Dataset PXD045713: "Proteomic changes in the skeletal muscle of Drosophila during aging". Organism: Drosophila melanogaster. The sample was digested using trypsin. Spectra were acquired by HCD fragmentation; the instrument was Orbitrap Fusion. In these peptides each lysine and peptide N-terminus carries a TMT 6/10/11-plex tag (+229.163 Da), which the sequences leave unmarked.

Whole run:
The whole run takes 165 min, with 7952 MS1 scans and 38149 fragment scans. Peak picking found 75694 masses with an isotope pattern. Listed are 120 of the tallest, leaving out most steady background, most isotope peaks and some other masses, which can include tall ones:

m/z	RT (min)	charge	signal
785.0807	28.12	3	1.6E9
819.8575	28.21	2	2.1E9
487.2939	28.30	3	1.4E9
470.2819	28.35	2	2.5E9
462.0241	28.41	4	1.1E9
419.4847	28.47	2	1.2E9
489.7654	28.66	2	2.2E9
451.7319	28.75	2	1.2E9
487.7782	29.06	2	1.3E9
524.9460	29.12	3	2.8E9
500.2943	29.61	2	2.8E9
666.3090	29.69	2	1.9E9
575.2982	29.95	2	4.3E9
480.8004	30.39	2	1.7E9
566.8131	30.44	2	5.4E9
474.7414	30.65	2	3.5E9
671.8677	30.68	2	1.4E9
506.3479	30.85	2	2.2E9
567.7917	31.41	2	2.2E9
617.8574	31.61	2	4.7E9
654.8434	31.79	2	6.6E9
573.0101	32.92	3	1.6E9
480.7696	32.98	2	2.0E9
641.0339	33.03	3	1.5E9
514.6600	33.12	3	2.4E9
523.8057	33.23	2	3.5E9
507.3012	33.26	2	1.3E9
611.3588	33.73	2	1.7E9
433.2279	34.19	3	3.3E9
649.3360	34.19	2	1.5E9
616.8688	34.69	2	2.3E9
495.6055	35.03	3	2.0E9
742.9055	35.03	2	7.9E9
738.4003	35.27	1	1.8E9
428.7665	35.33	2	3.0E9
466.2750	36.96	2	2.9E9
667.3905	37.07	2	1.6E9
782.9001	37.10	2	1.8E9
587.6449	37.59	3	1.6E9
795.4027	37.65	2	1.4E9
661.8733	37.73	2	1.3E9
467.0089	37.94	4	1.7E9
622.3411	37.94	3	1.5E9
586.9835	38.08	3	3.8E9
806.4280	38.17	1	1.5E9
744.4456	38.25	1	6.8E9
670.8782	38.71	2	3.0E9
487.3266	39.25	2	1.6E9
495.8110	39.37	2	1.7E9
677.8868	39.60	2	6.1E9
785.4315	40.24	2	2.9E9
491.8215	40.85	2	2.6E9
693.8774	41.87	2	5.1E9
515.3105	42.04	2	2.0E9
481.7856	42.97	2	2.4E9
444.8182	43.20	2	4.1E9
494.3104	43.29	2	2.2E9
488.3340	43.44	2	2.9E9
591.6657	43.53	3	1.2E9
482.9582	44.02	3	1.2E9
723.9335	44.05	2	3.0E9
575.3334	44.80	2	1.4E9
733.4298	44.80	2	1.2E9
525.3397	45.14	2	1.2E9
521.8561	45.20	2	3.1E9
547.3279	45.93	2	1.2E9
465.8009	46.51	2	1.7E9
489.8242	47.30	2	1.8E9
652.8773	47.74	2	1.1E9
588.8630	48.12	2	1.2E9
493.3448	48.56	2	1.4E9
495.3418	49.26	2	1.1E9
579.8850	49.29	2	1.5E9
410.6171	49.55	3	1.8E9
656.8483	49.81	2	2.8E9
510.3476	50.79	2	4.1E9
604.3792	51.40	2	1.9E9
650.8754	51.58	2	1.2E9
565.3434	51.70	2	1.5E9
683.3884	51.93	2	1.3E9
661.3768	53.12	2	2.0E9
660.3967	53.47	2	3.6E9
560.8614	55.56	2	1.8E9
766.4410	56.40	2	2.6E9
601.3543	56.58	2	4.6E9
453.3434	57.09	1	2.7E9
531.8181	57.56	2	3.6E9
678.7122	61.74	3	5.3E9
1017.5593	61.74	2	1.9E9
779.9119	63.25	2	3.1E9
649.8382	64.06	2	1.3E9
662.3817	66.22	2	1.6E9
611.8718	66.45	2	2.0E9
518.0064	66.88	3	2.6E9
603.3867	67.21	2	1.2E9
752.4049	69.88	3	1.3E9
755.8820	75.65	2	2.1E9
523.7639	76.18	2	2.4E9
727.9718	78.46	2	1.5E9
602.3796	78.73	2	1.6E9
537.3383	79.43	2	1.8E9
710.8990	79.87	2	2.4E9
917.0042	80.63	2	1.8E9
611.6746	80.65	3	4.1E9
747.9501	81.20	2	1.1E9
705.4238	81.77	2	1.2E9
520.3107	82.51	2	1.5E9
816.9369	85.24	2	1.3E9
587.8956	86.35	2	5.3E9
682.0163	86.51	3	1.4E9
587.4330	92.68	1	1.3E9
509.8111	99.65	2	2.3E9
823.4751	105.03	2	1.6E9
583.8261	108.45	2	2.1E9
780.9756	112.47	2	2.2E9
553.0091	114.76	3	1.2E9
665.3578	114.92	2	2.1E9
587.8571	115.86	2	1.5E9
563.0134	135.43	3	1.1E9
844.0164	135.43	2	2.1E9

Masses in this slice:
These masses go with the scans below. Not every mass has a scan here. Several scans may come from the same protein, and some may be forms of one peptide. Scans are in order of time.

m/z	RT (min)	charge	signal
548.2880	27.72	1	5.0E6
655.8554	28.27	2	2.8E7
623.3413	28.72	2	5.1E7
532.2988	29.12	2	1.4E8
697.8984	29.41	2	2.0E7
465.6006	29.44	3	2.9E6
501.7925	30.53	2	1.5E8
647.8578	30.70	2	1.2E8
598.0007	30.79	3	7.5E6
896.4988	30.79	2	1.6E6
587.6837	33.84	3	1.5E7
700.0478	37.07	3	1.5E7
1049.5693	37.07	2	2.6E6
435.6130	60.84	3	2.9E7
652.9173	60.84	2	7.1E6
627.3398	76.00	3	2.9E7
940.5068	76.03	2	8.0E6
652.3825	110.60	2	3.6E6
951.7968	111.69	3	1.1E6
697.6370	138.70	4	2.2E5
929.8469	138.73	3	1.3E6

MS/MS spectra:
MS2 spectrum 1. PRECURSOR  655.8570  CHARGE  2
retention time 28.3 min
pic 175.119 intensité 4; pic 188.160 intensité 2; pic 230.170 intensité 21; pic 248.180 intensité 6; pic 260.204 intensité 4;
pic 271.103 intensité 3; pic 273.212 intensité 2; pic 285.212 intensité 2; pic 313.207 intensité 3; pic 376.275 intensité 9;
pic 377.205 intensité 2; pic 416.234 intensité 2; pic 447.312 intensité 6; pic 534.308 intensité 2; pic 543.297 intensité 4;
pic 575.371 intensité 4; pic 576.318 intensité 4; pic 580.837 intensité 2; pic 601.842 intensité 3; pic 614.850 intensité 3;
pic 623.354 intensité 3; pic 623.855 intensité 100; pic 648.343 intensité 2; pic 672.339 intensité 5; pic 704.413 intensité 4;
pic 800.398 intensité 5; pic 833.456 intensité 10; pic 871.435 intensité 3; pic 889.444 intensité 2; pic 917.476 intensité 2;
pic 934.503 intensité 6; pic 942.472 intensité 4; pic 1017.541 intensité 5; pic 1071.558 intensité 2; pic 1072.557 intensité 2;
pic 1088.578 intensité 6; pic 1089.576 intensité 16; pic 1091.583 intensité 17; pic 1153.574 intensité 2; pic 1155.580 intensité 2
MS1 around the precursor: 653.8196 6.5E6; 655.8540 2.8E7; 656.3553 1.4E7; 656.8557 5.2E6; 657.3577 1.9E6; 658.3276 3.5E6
Explained peaks: 376.275 [y(1) +K]; 447.312 [y(2) +A]; 575.371 [y(3) +Q]; 704.413 [y(4) +E]; 833.456 [y(5) +E]; 934.503 [y(6) +T]; 377.205 [b(1) +M[+15.9949]]; 917.476 [y(6)-NH3]; 543.297 [b(3)-CH4SO]; 672.339 [b(4)-CH4SO]; 800.398 [b(5)-CH4SO]; 871.435 [b(6)-CH4SO]; 623.855 [precursor-CH4SO^2]; 230.170 [cleaved tag]
ID: M[+15.9949]TEEQAK
Probability correct: 0.90
Not ruled out: none
Protein: Disks large 1 tumor suppressor protein (dlg1, P31007)

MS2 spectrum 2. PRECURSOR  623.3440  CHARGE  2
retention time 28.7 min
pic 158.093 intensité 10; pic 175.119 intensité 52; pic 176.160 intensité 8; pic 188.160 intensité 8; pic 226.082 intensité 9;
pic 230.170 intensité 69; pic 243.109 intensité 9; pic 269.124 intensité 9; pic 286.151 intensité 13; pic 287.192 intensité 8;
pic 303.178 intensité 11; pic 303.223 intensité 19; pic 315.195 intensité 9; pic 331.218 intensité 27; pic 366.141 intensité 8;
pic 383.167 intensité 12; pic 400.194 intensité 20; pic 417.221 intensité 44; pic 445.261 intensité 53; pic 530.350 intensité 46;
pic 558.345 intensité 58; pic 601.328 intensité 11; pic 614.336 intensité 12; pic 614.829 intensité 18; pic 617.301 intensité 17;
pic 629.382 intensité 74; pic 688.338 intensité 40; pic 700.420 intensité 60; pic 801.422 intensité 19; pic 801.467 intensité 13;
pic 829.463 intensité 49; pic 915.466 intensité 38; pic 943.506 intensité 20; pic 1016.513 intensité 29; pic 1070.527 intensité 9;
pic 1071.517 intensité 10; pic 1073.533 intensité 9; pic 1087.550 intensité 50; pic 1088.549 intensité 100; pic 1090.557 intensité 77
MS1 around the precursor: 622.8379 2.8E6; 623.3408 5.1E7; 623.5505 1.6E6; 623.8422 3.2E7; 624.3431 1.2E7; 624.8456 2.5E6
Explained peaks: 175.119 [y(1) +R]; 303.178 [y(2) +Q]; 417.221 [y(3) +N]; 617.301 [y(5) +AE]; 688.338 [y(6) +A]; 801.422 [y(7) +I]; 915.466 [y(8) +N]; 331.218 [b(1) +T]; 445.261 [b(2) +N]; 558.345 [b(3) +I]; 629.382 [b(4) +A]; 700.420 [b(5) +A]; 829.463 [b(6) +E]; 943.506 [b(7) +N]; 158.093 [y(1)-NH3]; 286.151 [y(2)-NH3]; 400.194 [y(3)-NH3]; 303.223 [a(1)]; 530.350 [a(3)]; 801.467 [a(6)]; 614.336 [precursor-H2O^2]; 614.829 [precursor-NH3^2]; 243.109 [internal NQ]; 230.170 [cleaved tag]
ID: TNIAAENQR
Probability correct: 0.99
Not ruled out: none
Protein: Large proline-rich protein BAG6 (clone 2.45, B7Z0D3)

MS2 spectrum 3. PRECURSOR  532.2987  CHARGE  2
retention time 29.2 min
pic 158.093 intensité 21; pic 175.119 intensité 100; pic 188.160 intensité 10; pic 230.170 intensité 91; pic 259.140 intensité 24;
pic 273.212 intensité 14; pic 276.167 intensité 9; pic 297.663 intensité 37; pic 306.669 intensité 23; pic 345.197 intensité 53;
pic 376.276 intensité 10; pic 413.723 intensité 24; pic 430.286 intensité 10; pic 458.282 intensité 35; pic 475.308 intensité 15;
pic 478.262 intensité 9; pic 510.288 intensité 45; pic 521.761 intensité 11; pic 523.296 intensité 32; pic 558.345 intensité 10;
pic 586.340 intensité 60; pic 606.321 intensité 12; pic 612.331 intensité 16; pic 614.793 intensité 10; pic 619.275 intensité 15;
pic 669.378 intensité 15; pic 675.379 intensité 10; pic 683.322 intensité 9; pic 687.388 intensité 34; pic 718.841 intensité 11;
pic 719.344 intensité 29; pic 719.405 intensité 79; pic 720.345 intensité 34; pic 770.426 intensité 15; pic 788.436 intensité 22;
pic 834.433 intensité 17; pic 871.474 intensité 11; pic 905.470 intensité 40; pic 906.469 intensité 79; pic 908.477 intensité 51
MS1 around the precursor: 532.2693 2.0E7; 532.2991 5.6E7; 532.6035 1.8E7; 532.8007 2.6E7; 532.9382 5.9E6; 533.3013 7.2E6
Explained peaks: 175.119 [y(1) +R]; 276.167 [y(2) +T]; 478.262 [y(4) +TT]; 606.321 [y(5) +Q]; 719.405 [y(6) +L]; 345.197 [b(1) +D]; 458.282 [b(2) +L]; 586.340 [b(3) +Q]; 687.388 [b(4) +T]; 788.436 [b(5) +T]; 158.093 [y(1)-NH3]; 259.140 [y(2)-NH3]; 669.378 [b(4)-H2O]; 770.426 [b(5)-H2O]; 871.474 [b(6)-H2O]; 430.286 [a(2)]; 558.345 [a(3)]; 523.296 [precursor-H2O^2]; 230.170 [cleaved tag]
ID: DLQTTTR
Probability correct: 0.99
Not ruled out: none
Protein: Sodium chloride cotransporter 69, isoform E (Ncc69, M9PI37)

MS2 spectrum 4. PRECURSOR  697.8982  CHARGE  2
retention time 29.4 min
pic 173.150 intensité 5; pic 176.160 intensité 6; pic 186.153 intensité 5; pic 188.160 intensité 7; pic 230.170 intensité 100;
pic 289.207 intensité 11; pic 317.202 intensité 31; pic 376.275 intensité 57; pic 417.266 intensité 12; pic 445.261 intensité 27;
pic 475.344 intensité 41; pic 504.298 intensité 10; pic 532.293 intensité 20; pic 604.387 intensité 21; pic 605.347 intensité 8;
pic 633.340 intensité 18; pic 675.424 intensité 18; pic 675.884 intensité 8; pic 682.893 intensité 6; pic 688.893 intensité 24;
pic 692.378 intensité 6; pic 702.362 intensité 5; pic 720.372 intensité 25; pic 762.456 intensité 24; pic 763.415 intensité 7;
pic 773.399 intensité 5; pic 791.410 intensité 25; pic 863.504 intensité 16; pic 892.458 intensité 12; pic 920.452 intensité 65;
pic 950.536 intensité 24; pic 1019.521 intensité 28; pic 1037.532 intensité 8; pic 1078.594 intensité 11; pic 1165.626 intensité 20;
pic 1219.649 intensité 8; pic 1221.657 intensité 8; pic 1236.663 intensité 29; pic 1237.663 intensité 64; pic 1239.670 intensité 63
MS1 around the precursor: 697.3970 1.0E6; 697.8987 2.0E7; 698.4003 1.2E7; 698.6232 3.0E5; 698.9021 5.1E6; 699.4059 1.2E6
Explained peaks: 376.275 [y(1) +K]; 475.344 [y(2) +V]; 604.387 [y(3) +E]; 675.424 [y(4) +A]; 762.456 [y(5) +S]; 863.504 [y(6) +T]; 950.536 [y(7) +S]; 1078.594 [y(8) +Q]; 317.202 [b(1) +S]; 445.261 [b(2) +Q]; 532.293 [b(3) +S]; 633.340 [b(4) +T]; 720.372 [b(5) +S]; 791.410 [b(6) +A]; 920.452 [b(7) +E]; 1019.521 [b(8) +V]; 702.362 [b(5)-H2O]; 773.399 [b(6)-H2O]; 289.207 [a(1)]; 417.266 [a(2)]; 504.298 [a(3)]; 605.347 [a(4)]; 692.378 [a(5)]; 763.415 [a(6)]; 892.458 [a(7)]; 688.893 [precursor-H2O^2]; 230.170 [cleaved tag]
ID: SQSTSAEVK
Probability correct: 0.99
Not ruled out: none
Protein: TBC1 domain family member 30 (blobby, A0A0B4LH08)

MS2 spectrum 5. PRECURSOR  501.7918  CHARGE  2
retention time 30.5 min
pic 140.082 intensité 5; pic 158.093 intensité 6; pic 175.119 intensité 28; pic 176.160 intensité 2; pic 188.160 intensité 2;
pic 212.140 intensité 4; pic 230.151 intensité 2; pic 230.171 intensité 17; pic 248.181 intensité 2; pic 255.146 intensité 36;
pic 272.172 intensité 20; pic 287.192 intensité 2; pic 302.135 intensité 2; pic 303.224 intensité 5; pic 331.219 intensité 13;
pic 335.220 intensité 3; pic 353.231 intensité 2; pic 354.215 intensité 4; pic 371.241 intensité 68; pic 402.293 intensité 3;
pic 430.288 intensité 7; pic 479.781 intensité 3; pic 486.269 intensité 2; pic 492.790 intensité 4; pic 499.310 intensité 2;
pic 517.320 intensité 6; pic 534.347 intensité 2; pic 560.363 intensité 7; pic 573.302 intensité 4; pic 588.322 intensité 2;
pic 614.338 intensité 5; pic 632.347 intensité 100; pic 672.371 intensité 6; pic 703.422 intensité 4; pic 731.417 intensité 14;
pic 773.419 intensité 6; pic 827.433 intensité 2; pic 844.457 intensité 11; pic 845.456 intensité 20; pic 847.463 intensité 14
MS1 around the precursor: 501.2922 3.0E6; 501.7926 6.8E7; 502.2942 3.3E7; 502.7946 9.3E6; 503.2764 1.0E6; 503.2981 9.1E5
Explained peaks: 175.119 [y(1) +R]; 272.172 [y(2) +P]; 371.241 [y(3) +V]; 486.269 [y(4) +D]; 573.302 [y(5) +S]; 672.371 [y(6) +V]; 331.219 [b(1) +T]; 430.288 [b(2) +V]; 517.320 [b(3) +S]; 632.347 [b(4) +D]; 731.417 [b(5) +V]; 158.093 [y(1)-NH3]; 255.146 [y(2)-NH3]; 353.231 [y(3)-H2O]; 354.215 [y(3)-NH3]; 499.310 [b(3)-H2O]; 614.338 [b(4)-H2O]; 303.224 [a(1)]; 402.293 [a(2)]; 703.422 [a(5)]; 492.790 [precursor-H2O^2]; 302.135 [internal VSD]; 230.171 [cleaved tag]
ID: TVSDVPR
Probability correct: 0.99
Not ruled out: none
Protein: Sodium chloride cotransporter 69, isoform E (Ncc69, M9PI37)

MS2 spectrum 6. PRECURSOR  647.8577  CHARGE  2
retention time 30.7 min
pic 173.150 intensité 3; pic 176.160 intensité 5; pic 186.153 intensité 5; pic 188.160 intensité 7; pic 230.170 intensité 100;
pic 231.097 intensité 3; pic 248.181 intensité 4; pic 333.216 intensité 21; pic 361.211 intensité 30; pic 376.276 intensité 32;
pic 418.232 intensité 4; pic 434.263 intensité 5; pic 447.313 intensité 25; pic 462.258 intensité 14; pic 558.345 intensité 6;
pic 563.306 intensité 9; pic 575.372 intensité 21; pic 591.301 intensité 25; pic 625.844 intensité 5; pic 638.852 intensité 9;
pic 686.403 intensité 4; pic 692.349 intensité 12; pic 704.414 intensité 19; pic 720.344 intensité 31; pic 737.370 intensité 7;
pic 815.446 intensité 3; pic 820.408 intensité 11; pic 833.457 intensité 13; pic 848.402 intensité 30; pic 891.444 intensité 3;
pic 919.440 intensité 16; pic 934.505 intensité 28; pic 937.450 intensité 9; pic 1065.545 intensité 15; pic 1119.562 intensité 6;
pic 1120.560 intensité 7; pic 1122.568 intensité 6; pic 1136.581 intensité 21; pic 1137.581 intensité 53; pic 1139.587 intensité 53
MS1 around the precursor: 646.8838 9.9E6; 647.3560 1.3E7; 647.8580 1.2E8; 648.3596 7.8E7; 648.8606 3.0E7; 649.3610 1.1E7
Relative to scan 1, the neutral mass is about 16.00 Da lighter. Shared peaks include scan 1's y(1), y(2), y(3), y(4), y(5) and y(6). Shifted by that mass: scan 1's b(1) to 361.211.
Explained peaks: 376.276 [y(1) +K]; 447.313 [y(2) +A]; 575.372 [y(3) +Q]; 704.414 [y(4) +E]; 833.457 [y(5) +E]; 934.505 [y(6) +T]; 361.211 [b(1) +M]; 462.258 [b(2) +T]; 591.301 [b(3) +E]; 720.344 [b(4) +E]; 848.402 [b(5) +Q]; 919.440 [b(6) +A]; 558.345 [y(3)-NH3]; 686.403 [y(4)-H2O]; 815.446 [y(5)-H2O]; 333.216 [a(1)]; 434.263 [a(2)]; 563.306 [a(3)]; 692.349 [a(4)]; 820.408 [a(5)]; 891.444 [a(6)]; 638.852 [precursor-H2O^2]; 231.097 [internal TE]; 230.170 [cleaved tag]
ID: MTEEQAK
Probability correct: 0.99
Not ruled out: none
Protein: Disks large 1 tumor suppressor protein (dlg1, P31007)

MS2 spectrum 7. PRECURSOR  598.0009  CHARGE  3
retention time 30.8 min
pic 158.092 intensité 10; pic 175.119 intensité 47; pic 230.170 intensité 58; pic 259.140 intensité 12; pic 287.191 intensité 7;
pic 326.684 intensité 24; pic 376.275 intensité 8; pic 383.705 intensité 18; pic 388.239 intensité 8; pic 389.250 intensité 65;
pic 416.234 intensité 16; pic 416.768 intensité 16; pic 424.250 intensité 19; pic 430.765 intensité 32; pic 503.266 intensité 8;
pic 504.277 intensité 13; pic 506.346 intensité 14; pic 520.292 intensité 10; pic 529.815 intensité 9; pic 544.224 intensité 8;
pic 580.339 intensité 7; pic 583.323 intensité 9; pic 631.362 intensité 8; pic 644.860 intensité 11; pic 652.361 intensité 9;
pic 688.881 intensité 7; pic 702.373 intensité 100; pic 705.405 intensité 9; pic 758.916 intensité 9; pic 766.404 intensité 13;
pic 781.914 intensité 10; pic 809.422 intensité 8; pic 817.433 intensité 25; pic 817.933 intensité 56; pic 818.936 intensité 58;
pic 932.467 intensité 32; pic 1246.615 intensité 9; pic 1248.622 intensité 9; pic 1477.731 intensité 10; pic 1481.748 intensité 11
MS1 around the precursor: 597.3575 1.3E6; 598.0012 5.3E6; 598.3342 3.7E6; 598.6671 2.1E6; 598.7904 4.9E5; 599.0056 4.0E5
Explained peaks: 175.119 [y(1) +R]; 389.250 [y(3) +LT]; 504.277 [y(4) +D]; 932.467 [y(8)]; 688.881 [y(10)^2 +SK]; 287.191 [b(1) +G]; 416.234 [b(2) +E]; 503.266 [b(3) +S]; 430.765 [b(4)^2 +K]; 529.815 [b(6)^2 +PT]; 580.339 [b(7)^2 +T]; 644.860 [b(8)^2 +E]; 702.373 [b(9)^2 +D]; 758.916 [b(10)^2 +L]; 158.092 [y(1)-NH3]; 259.140 [y(2)-NH3]; 388.239 [a(2)]; 544.224 [internal PTTED]; 230.170 [cleaved tag]
ID: GESKPTTEDLTR
Probability correct: 0.99
Not ruled out: none
Protein: TBC1 domain family member 30 (blobby, A0A0B4LH08)

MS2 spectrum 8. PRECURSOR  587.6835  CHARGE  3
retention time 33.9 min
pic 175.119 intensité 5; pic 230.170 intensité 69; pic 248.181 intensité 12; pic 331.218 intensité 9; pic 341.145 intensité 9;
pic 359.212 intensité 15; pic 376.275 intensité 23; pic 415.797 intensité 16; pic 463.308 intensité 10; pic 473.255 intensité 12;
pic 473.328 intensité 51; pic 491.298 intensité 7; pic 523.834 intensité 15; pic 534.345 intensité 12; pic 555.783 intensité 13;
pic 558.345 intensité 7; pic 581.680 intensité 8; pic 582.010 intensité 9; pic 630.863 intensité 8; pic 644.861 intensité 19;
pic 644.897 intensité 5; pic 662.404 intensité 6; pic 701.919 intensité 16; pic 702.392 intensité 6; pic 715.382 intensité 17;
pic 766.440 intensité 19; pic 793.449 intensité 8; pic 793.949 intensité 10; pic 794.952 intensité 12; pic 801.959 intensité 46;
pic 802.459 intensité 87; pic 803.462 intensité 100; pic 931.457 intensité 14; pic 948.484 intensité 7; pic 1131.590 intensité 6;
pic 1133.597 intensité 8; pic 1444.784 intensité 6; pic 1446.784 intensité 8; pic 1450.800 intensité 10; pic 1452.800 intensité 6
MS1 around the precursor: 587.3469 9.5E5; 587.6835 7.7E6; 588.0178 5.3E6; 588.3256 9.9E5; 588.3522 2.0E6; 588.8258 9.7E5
Explained peaks: 376.275 [y(1) +K]; 473.328 [y(2) +P]; 415.797 [y(3)^2 +K]; 523.834 [y(5)^2 +SE]; 644.897 [y(7)^2 +LE]; 701.919 [y(8)^2 +N]; 359.212 [b(1) +E]; 473.255 [b(2) +N]; 715.382 [b(4) +LE]; 931.457 [b(6) +SE]; 644.861 [b(7)^2 +K]; 331.218 [a(1)]; 558.345 [a(3)]; 581.680 [precursor-H2O^3]; 582.010 [precursor-NH3^3]; 230.170 [cleaved tag]
ID: ENLESEKPK
Probability correct: 0.99
Not ruled out: none
Protein: TBC1 domain family member 30 (blobby, A0A0B4LH08)

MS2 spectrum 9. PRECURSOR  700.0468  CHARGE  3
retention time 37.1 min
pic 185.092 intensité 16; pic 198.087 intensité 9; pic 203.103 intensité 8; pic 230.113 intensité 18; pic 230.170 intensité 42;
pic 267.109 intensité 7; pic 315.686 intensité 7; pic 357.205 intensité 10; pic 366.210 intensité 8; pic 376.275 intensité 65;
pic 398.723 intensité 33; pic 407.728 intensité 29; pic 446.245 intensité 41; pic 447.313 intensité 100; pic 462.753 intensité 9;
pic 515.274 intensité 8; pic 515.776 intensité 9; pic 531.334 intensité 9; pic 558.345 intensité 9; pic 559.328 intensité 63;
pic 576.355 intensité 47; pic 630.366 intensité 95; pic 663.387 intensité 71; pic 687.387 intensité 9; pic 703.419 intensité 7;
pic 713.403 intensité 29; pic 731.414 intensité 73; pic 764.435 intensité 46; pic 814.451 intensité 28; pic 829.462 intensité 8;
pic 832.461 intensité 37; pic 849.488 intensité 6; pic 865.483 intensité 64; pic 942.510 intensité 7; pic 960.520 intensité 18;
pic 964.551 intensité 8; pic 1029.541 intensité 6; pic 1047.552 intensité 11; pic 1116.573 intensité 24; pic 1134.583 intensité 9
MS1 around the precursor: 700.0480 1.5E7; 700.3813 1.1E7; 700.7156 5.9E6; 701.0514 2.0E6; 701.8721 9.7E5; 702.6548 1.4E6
Explained peaks: 376.275 [y(1) +K]; 447.313 [y(2) +A]; 576.355 [y(3) +E]; 663.387 [y(4) +S]; 764.435 [y(5) +T]; 865.483 [y(6) +T]; 964.551 [y(7) +V]; 446.245 [b(2) +SE]; 559.328 [b(3) +I]; 630.366 [b(4) +A]; 731.414 [b(5) +T]; 832.461 [b(6) +T]; 960.520 [b(7) +Q]; 1047.552 [b(8) +S]; 1134.583 [b(9) +S]; 558.345 [y(3)-H2O]; 713.403 [b(5)-H2O]; 814.451 [b(6)-H2O]; 942.510 [b(7)-H2O]; 1029.541 [b(8)-H2O]; 1116.573 [b(9)-H2O]; 531.334 [a(3)]; 703.419 [a(5)]; 185.092 [internal TT-H2O]; 203.103 [internal TT]; 230.113 [internal TQ]; 230.170 [cleaved tag]
ID: SEIATTQSSVTTSEAK
Probability correct: 0.99
Not ruled out: none
Protein: Syndapin, isoform C (Synd, A0A0B4KH28)

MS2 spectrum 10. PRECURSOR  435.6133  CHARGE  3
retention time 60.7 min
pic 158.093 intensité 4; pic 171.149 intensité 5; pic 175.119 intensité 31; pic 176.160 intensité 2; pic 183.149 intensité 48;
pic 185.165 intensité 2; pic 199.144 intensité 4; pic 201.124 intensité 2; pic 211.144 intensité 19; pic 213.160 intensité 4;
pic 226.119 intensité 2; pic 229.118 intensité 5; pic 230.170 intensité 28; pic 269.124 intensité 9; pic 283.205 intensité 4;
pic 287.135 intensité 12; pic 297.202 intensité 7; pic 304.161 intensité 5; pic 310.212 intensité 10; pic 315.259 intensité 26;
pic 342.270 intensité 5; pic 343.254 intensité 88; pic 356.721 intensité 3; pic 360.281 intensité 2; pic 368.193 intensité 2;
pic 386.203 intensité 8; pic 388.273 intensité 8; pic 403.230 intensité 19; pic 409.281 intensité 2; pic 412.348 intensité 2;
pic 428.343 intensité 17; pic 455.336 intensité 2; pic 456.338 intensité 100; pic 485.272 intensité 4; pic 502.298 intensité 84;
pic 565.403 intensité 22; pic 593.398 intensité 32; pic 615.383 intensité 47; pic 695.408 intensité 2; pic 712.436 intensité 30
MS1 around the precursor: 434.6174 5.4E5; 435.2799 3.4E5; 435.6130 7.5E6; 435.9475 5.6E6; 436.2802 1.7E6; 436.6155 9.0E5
Explained peaks: 175.119 [y(1) +R]; 304.161 [y(2) +E]; 403.230 [y(3) +V]; 502.298 [y(4) +V]; 615.383 [y(5) +I]; 712.436 [y(6) +P]; 356.721 [y(6)^2]; 343.254 [b(1) +L]; 456.338 [b(2) +L]; 593.398 [b(3) +H]; 297.202 [b(3)^2]; 158.093 [y(1)-NH3]; 287.135 [y(2)-NH3]; 386.203 [y(3)-NH3]; 485.272 [y(4)-NH3]; 695.408 [y(6)-NH3]; 315.259 [a(1)]; 428.343 [a(2)]; 565.403 [a(3)]; 171.149 [internal VV-CO]; 183.149 [internal PI-CO]; 185.165 [internal IV-CO]; 199.144 [internal VV]; 201.124 [internal VE-CO]; 211.144 [internal PI]; 213.160 [internal IV]; 229.118 [internal VE]; 310.212 [internal PIV]; 409.281 [internal PIVV]; 230.170 [cleaved tag]
ID: LLHPIVVER
Probability correct: 0.99
Not ruled out: none
Protein: RH27607p (Sgt1, Q8SY87)

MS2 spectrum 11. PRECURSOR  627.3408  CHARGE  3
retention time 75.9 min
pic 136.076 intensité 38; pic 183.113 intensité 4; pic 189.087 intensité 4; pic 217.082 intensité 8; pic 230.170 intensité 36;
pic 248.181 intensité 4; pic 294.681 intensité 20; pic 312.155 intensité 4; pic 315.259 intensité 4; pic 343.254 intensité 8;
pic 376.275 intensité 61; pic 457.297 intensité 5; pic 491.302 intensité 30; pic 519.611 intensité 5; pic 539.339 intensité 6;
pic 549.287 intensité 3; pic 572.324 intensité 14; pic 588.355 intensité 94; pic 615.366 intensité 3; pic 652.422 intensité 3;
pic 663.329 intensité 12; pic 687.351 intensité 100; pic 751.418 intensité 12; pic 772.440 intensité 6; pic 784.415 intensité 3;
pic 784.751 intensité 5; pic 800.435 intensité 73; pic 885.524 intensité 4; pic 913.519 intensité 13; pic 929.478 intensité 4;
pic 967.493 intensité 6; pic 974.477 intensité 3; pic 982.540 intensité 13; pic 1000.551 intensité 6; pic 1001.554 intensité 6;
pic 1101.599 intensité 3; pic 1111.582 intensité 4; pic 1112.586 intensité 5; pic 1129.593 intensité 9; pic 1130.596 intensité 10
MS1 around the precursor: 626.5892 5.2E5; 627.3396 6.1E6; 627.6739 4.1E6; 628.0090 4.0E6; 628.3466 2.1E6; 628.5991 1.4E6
Explained peaks: 376.275 [y(1) +K]; 491.302 [y(2) +D]; 588.355 [y(3) +P]; 294.681 [y(3)^2]; 751.418 [y(4) +Y]; 967.493 [y(6) +SE]; 343.254 [b(1) +I]; 457.297 [b(2) +N]; 572.324 [b(3) +D]; 687.351 [b(4) +D]; 800.435 [b(5) +L]; 913.519 [b(6) +I]; 1000.551 [b(7) +S]; 1129.593 [b(8) +E]; 982.540 [b(7)-H2O]; 1111.582 [b(8)-H2O]; 315.259 [a(1)]; 772.440 [a(5)]; 885.524 [a(6)]; 1101.599 [a(8)]; 189.087 [internal SE-CO]; 217.082 [internal SE]; 136.076 [imm. Y]; 230.170 [cleaved tag]; 1001.554 [b(7) M+1]; 1112.586 [b(8)-H2O M+1]; 1130.596 [b(8) M+1]
ID: INDDLISEYPDK
Probability correct: 0.99
Not ruled out: none
Protein: Disks large 1 tumor suppressor protein (dlg1, P31007)

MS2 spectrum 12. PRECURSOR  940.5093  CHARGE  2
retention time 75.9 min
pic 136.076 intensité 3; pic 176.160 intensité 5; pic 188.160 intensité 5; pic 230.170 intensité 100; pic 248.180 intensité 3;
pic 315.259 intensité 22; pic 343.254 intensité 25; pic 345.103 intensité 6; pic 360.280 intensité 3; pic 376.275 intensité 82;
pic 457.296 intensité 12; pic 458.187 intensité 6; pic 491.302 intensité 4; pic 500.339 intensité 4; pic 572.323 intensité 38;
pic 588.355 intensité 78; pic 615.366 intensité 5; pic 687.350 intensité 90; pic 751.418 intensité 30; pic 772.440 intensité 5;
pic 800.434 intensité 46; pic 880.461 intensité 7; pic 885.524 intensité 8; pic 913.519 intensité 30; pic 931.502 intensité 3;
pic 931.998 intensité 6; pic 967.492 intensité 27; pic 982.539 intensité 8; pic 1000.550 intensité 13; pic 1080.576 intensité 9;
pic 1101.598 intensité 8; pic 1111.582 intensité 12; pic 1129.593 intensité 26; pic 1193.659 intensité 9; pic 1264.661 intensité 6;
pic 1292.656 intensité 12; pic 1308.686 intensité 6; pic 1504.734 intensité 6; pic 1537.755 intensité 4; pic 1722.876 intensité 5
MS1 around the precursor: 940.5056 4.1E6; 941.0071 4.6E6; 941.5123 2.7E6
The same neutral mass as scan 11, in a different charge state and at about the same time. Recurring here: that scan's b(6), b(7), b(8), y(1), y(2), y(3), y(4) and y(6).
Explained peaks: 376.275 [y(1) +K]; 491.302 [y(2) +D]; 588.355 [y(3) +P]; 751.418 [y(4) +Y]; 880.461 [y(5) +E]; 967.492 [y(6) +S]; 1080.576 [y(7) +I]; 1193.659 [y(8) +L]; 1308.686 [y(9) +D]; 1537.755 [y(11) +ND]; 343.254 [b(1) +I]; 457.296 [b(2) +N]; 572.323 [b(3) +D]; 687.350 [b(4) +D]; 800.434 [b(5) +L]; 913.519 [b(6) +I]; 1000.550 [b(7) +S]; 1129.593 [b(8) +E]; 1292.656 [b(9) +Y]; 1504.734 [b(11) +PD]; 982.539 [b(7)-H2O]; 1111.582 [b(8)-H2O]; 315.259 [a(1)]; 772.440 [a(5)]; 885.524 [a(6)]; 1101.598 [a(8)]; 1264.661 [a(9)]; 931.502 [precursor-H2O^2]; 931.998 [precursor-NH3^2]; 345.103 [internal NDD]; 458.187 [internal NDDL]; 136.076 [imm. Y]; 230.170 [cleaved tag]
ID: INDDLISEYPDK
Probability correct: 0.99
Not ruled out: none
Protein: Disks large 1 tumor suppressor protein (dlg1, P31007)

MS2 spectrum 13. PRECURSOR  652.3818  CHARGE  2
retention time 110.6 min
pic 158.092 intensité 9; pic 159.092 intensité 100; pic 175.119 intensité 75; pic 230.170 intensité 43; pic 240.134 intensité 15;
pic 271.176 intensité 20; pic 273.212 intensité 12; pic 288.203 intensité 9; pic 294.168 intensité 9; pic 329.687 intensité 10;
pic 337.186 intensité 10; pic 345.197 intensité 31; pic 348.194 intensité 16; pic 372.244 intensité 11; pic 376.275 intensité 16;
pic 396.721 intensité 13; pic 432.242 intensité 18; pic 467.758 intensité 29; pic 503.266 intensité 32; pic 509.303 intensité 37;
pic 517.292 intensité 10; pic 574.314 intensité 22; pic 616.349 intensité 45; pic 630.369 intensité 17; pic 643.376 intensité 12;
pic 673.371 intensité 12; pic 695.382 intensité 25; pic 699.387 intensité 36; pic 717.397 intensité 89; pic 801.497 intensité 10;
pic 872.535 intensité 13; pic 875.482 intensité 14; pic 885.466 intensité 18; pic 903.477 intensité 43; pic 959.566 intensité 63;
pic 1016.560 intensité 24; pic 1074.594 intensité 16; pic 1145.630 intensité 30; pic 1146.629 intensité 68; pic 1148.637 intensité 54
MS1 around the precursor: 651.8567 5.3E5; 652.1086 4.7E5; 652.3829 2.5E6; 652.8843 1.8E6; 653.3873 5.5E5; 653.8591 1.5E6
Explained peaks: 175.119 [y(1) +R]; 288.203 [y(2) +L]; 801.497 [y(6)]; 872.535 [y(7) +A]; 959.566 [y(8) +S]; 345.197 [b(1) +D]; 503.266 [b(3) +SA]; 616.349 [b(4) +L]; 717.397 [b(5) +T]; 903.477 [b(6) +W]; 1016.560 [b(7) +L]; 158.092 [y(1)-NH3]; 271.176 [y(2)-NH3]; 699.387 [b(5)-H2O]; 885.466 [b(6)-H2O]; 875.482 [a(6)]; 643.376 [precursor-H2O^2]; 159.092 [imm. W]; 230.170 [cleaved tag]
ID: DSALTWLLR
Probability correct: 0.99
Not ruled out: none
Protein: Kinesin-like protein unc-104 (unc-104, A1ZAJ2)

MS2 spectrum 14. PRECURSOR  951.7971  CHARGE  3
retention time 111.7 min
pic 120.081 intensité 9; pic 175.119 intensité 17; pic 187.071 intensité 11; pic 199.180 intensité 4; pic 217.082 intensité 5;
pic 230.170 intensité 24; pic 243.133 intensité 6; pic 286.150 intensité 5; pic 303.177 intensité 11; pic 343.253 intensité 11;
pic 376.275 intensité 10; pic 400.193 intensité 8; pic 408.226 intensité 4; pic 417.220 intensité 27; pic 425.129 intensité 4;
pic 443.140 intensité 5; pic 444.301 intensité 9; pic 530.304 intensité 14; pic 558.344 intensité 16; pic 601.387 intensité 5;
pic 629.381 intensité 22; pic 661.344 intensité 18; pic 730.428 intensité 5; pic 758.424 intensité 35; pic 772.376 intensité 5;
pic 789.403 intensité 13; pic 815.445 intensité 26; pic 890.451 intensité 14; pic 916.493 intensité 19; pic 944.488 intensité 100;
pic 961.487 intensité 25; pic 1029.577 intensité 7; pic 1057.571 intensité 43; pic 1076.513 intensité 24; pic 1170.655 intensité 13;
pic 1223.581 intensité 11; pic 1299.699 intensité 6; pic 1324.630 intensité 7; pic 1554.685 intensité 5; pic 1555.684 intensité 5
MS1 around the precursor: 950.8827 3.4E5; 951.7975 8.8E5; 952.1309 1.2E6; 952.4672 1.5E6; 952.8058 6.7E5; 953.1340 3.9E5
Explained peaks: 175.119 [y(1) +R]; 303.177 [y(2) +Q]; 417.220 [y(3) +N]; 530.304 [y(4) +L]; 661.344 [y(5) +M]; 789.403 [y(6) +Q]; 890.451 [y(7) +T]; 961.487 [y(8) +A]; 1076.513 [y(9) +D]; 1223.581 [y(10) +F]; 1324.630 [y(11) +T]; 1554.685 [y(13) +DD]; 343.253 [b(1) +L]; 444.301 [b(2) +T]; 558.344 [b(3) +N]; 629.381 [b(4) +A]; 758.424 [b(5) +E]; 815.445 [b(6) +G]; 944.488 [b(7) +E]; 1057.571 [b(8) +L]; 1170.655 [b(9) +L]; 1299.699 [b(10) +E]; 286.150 [y(2)-NH3]; 400.193 [y(3)-NH3]; 772.376 [y(6)-NH3]; 601.387 [a(4)]; 730.428 [a(5)]; 916.493 [a(7)]; 1029.577 [a(8)]; 187.071 [internal EG]; 217.082 [internal DT]; 243.133 [internal EL]; 120.081 [imm. F]; 230.170 [cleaved tag]; 1555.684 [y(13) M+1]
ID: LTNAEGELLEDDTFDATQMLNQR
Probability correct: 0.99
Not ruled out: none
Protein: Sodium chloride cotransporter 69, isoform E (Ncc69, M9PI37)

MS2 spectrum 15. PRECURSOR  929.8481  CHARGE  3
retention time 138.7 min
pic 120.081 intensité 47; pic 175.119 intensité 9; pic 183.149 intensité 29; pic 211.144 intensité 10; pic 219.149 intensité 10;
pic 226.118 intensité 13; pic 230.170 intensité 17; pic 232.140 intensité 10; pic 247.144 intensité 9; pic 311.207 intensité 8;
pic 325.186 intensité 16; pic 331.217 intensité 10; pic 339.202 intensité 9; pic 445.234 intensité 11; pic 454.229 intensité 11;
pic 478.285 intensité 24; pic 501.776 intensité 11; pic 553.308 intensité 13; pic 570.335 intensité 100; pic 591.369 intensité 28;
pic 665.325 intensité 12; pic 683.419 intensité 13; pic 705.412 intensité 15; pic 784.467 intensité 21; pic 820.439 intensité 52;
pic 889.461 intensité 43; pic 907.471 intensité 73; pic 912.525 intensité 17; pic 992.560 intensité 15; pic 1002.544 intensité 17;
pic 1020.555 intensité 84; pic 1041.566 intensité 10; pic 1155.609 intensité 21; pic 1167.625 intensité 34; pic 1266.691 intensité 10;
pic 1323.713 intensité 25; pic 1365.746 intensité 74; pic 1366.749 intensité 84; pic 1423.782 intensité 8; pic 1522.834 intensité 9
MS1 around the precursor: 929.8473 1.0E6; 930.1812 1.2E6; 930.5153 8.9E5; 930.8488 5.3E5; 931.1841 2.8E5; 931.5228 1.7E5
Explained peaks: 175.119 [y(1) +R]; 232.140 [y(2) +G]; 570.335 [y(6)]; 683.419 [y(7) +I]; 784.467 [y(8) +T]; 912.525 [y(9) +Q]; 1041.566 [y(10) +E]; 1155.609 [y(11) +N]; 1365.746 [y(13) +PI]; 331.217 [b(1) +T]; 478.285 [b(2) +F]; 591.369 [b(3) +L]; 705.412 [b(4) +N]; 820.439 [b(5) +D]; 907.471 [b(6) +S]; 1020.555 [b(7) +L]; 1167.625 [b(8) +F]; 1266.691 [b(9) +V]; 1323.713 [b(10) +G]; 553.308 [y(6)-NH3]; 889.461 [b(6)-H2O]; 1002.544 [b(7)-H2O]; 992.560 [a(7)]; 183.149 [internal PI-CO]; 211.144 [internal PI]; 219.149 [internal FV-CO]; 226.118 [internal PGA]; 247.144 [internal FV]; 325.186 [internal PIN]; 339.202 [internal IPGA]; 454.229 [internal PINE]; 120.081 [imm. F]; 230.170 [cleaved tag]; 1366.749 [y(13) M+1]
ID: TFLNDSLFVGVPINEQTIPGAIGR
Probability correct: 0.99
Not ruled out: none
Protein: Large proline-rich protein BAG6 (clone 2.45, B7Z0D3)

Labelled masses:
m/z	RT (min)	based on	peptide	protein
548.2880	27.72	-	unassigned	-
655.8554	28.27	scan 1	M[+15.9949]TEEQAK	dlg1
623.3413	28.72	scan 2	TNIAAENQR	clone 2.45
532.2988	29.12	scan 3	DLQTTTR	Ncc69
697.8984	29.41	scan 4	SQSTSAEVK	blobby
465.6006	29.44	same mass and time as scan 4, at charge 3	SQSTSAEVK	blobby
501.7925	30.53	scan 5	TVSDVPR	Ncc69
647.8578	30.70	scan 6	MTEEQAK	dlg1
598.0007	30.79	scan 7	GESKPTTEDLTR	blobby
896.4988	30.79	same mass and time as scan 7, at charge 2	GESKPTTEDLTR	blobby
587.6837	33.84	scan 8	ENLESEKPK	blobby
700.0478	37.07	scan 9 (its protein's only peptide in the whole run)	SEIATTQSSVTTSEAK	Synd (rests on one peptide)
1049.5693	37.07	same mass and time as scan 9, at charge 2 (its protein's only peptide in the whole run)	SEIATTQSSVTTSEAK	Synd (rests on one peptide)
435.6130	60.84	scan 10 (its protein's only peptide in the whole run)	LLHPIVVER	Sgt1 (rests on one peptide)
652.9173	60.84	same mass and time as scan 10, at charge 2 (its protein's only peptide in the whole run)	LLHPIVVER	Sgt1 (rests on one peptide)
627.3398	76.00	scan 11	INDDLISEYPDK	dlg1
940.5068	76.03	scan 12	INDDLISEYPDK	dlg1
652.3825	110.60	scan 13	DSALTWLLR	unc-104
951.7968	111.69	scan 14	LTNAEGELLEDDTFDATQMLNQR	Ncc69
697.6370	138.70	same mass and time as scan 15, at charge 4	TFLNDSLFVGVPINEQTIPGAIGR	clone 2.45
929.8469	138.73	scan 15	TFLNDSLFVGVPINEQTIPGAIGR	clone 2.45

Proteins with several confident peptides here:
- Scans 1, 6, 11 and 12: 2 peptides of Disks large 1 tumor suppressor protein (dlg1, P31007). These scans cover residues 793-804 and 911-917 of its 970 residues.
- Scans 2 and 15: 2 peptides of Large proline-rich protein BAG6 (clone 2.45, B7Z0D3). These scans cover residues 36-44 and 988-1011 of its 1346 residues.
- Scans 3, 5 and 14: 3 peptides of Sodium chloride cotransporter 69, isoform E (Ncc69, M9PI37). These scans cover residues 64-86, 110-116 and 861-867 of its 1207 residues.
- Scans 4, 7 and 8: 3 peptides of TBC1 domain family member 30 (blobby, A0A0B4LH08). These scans cover residues 1428-1436, 1840-1851 and 2048-2056 of its 3213 residues.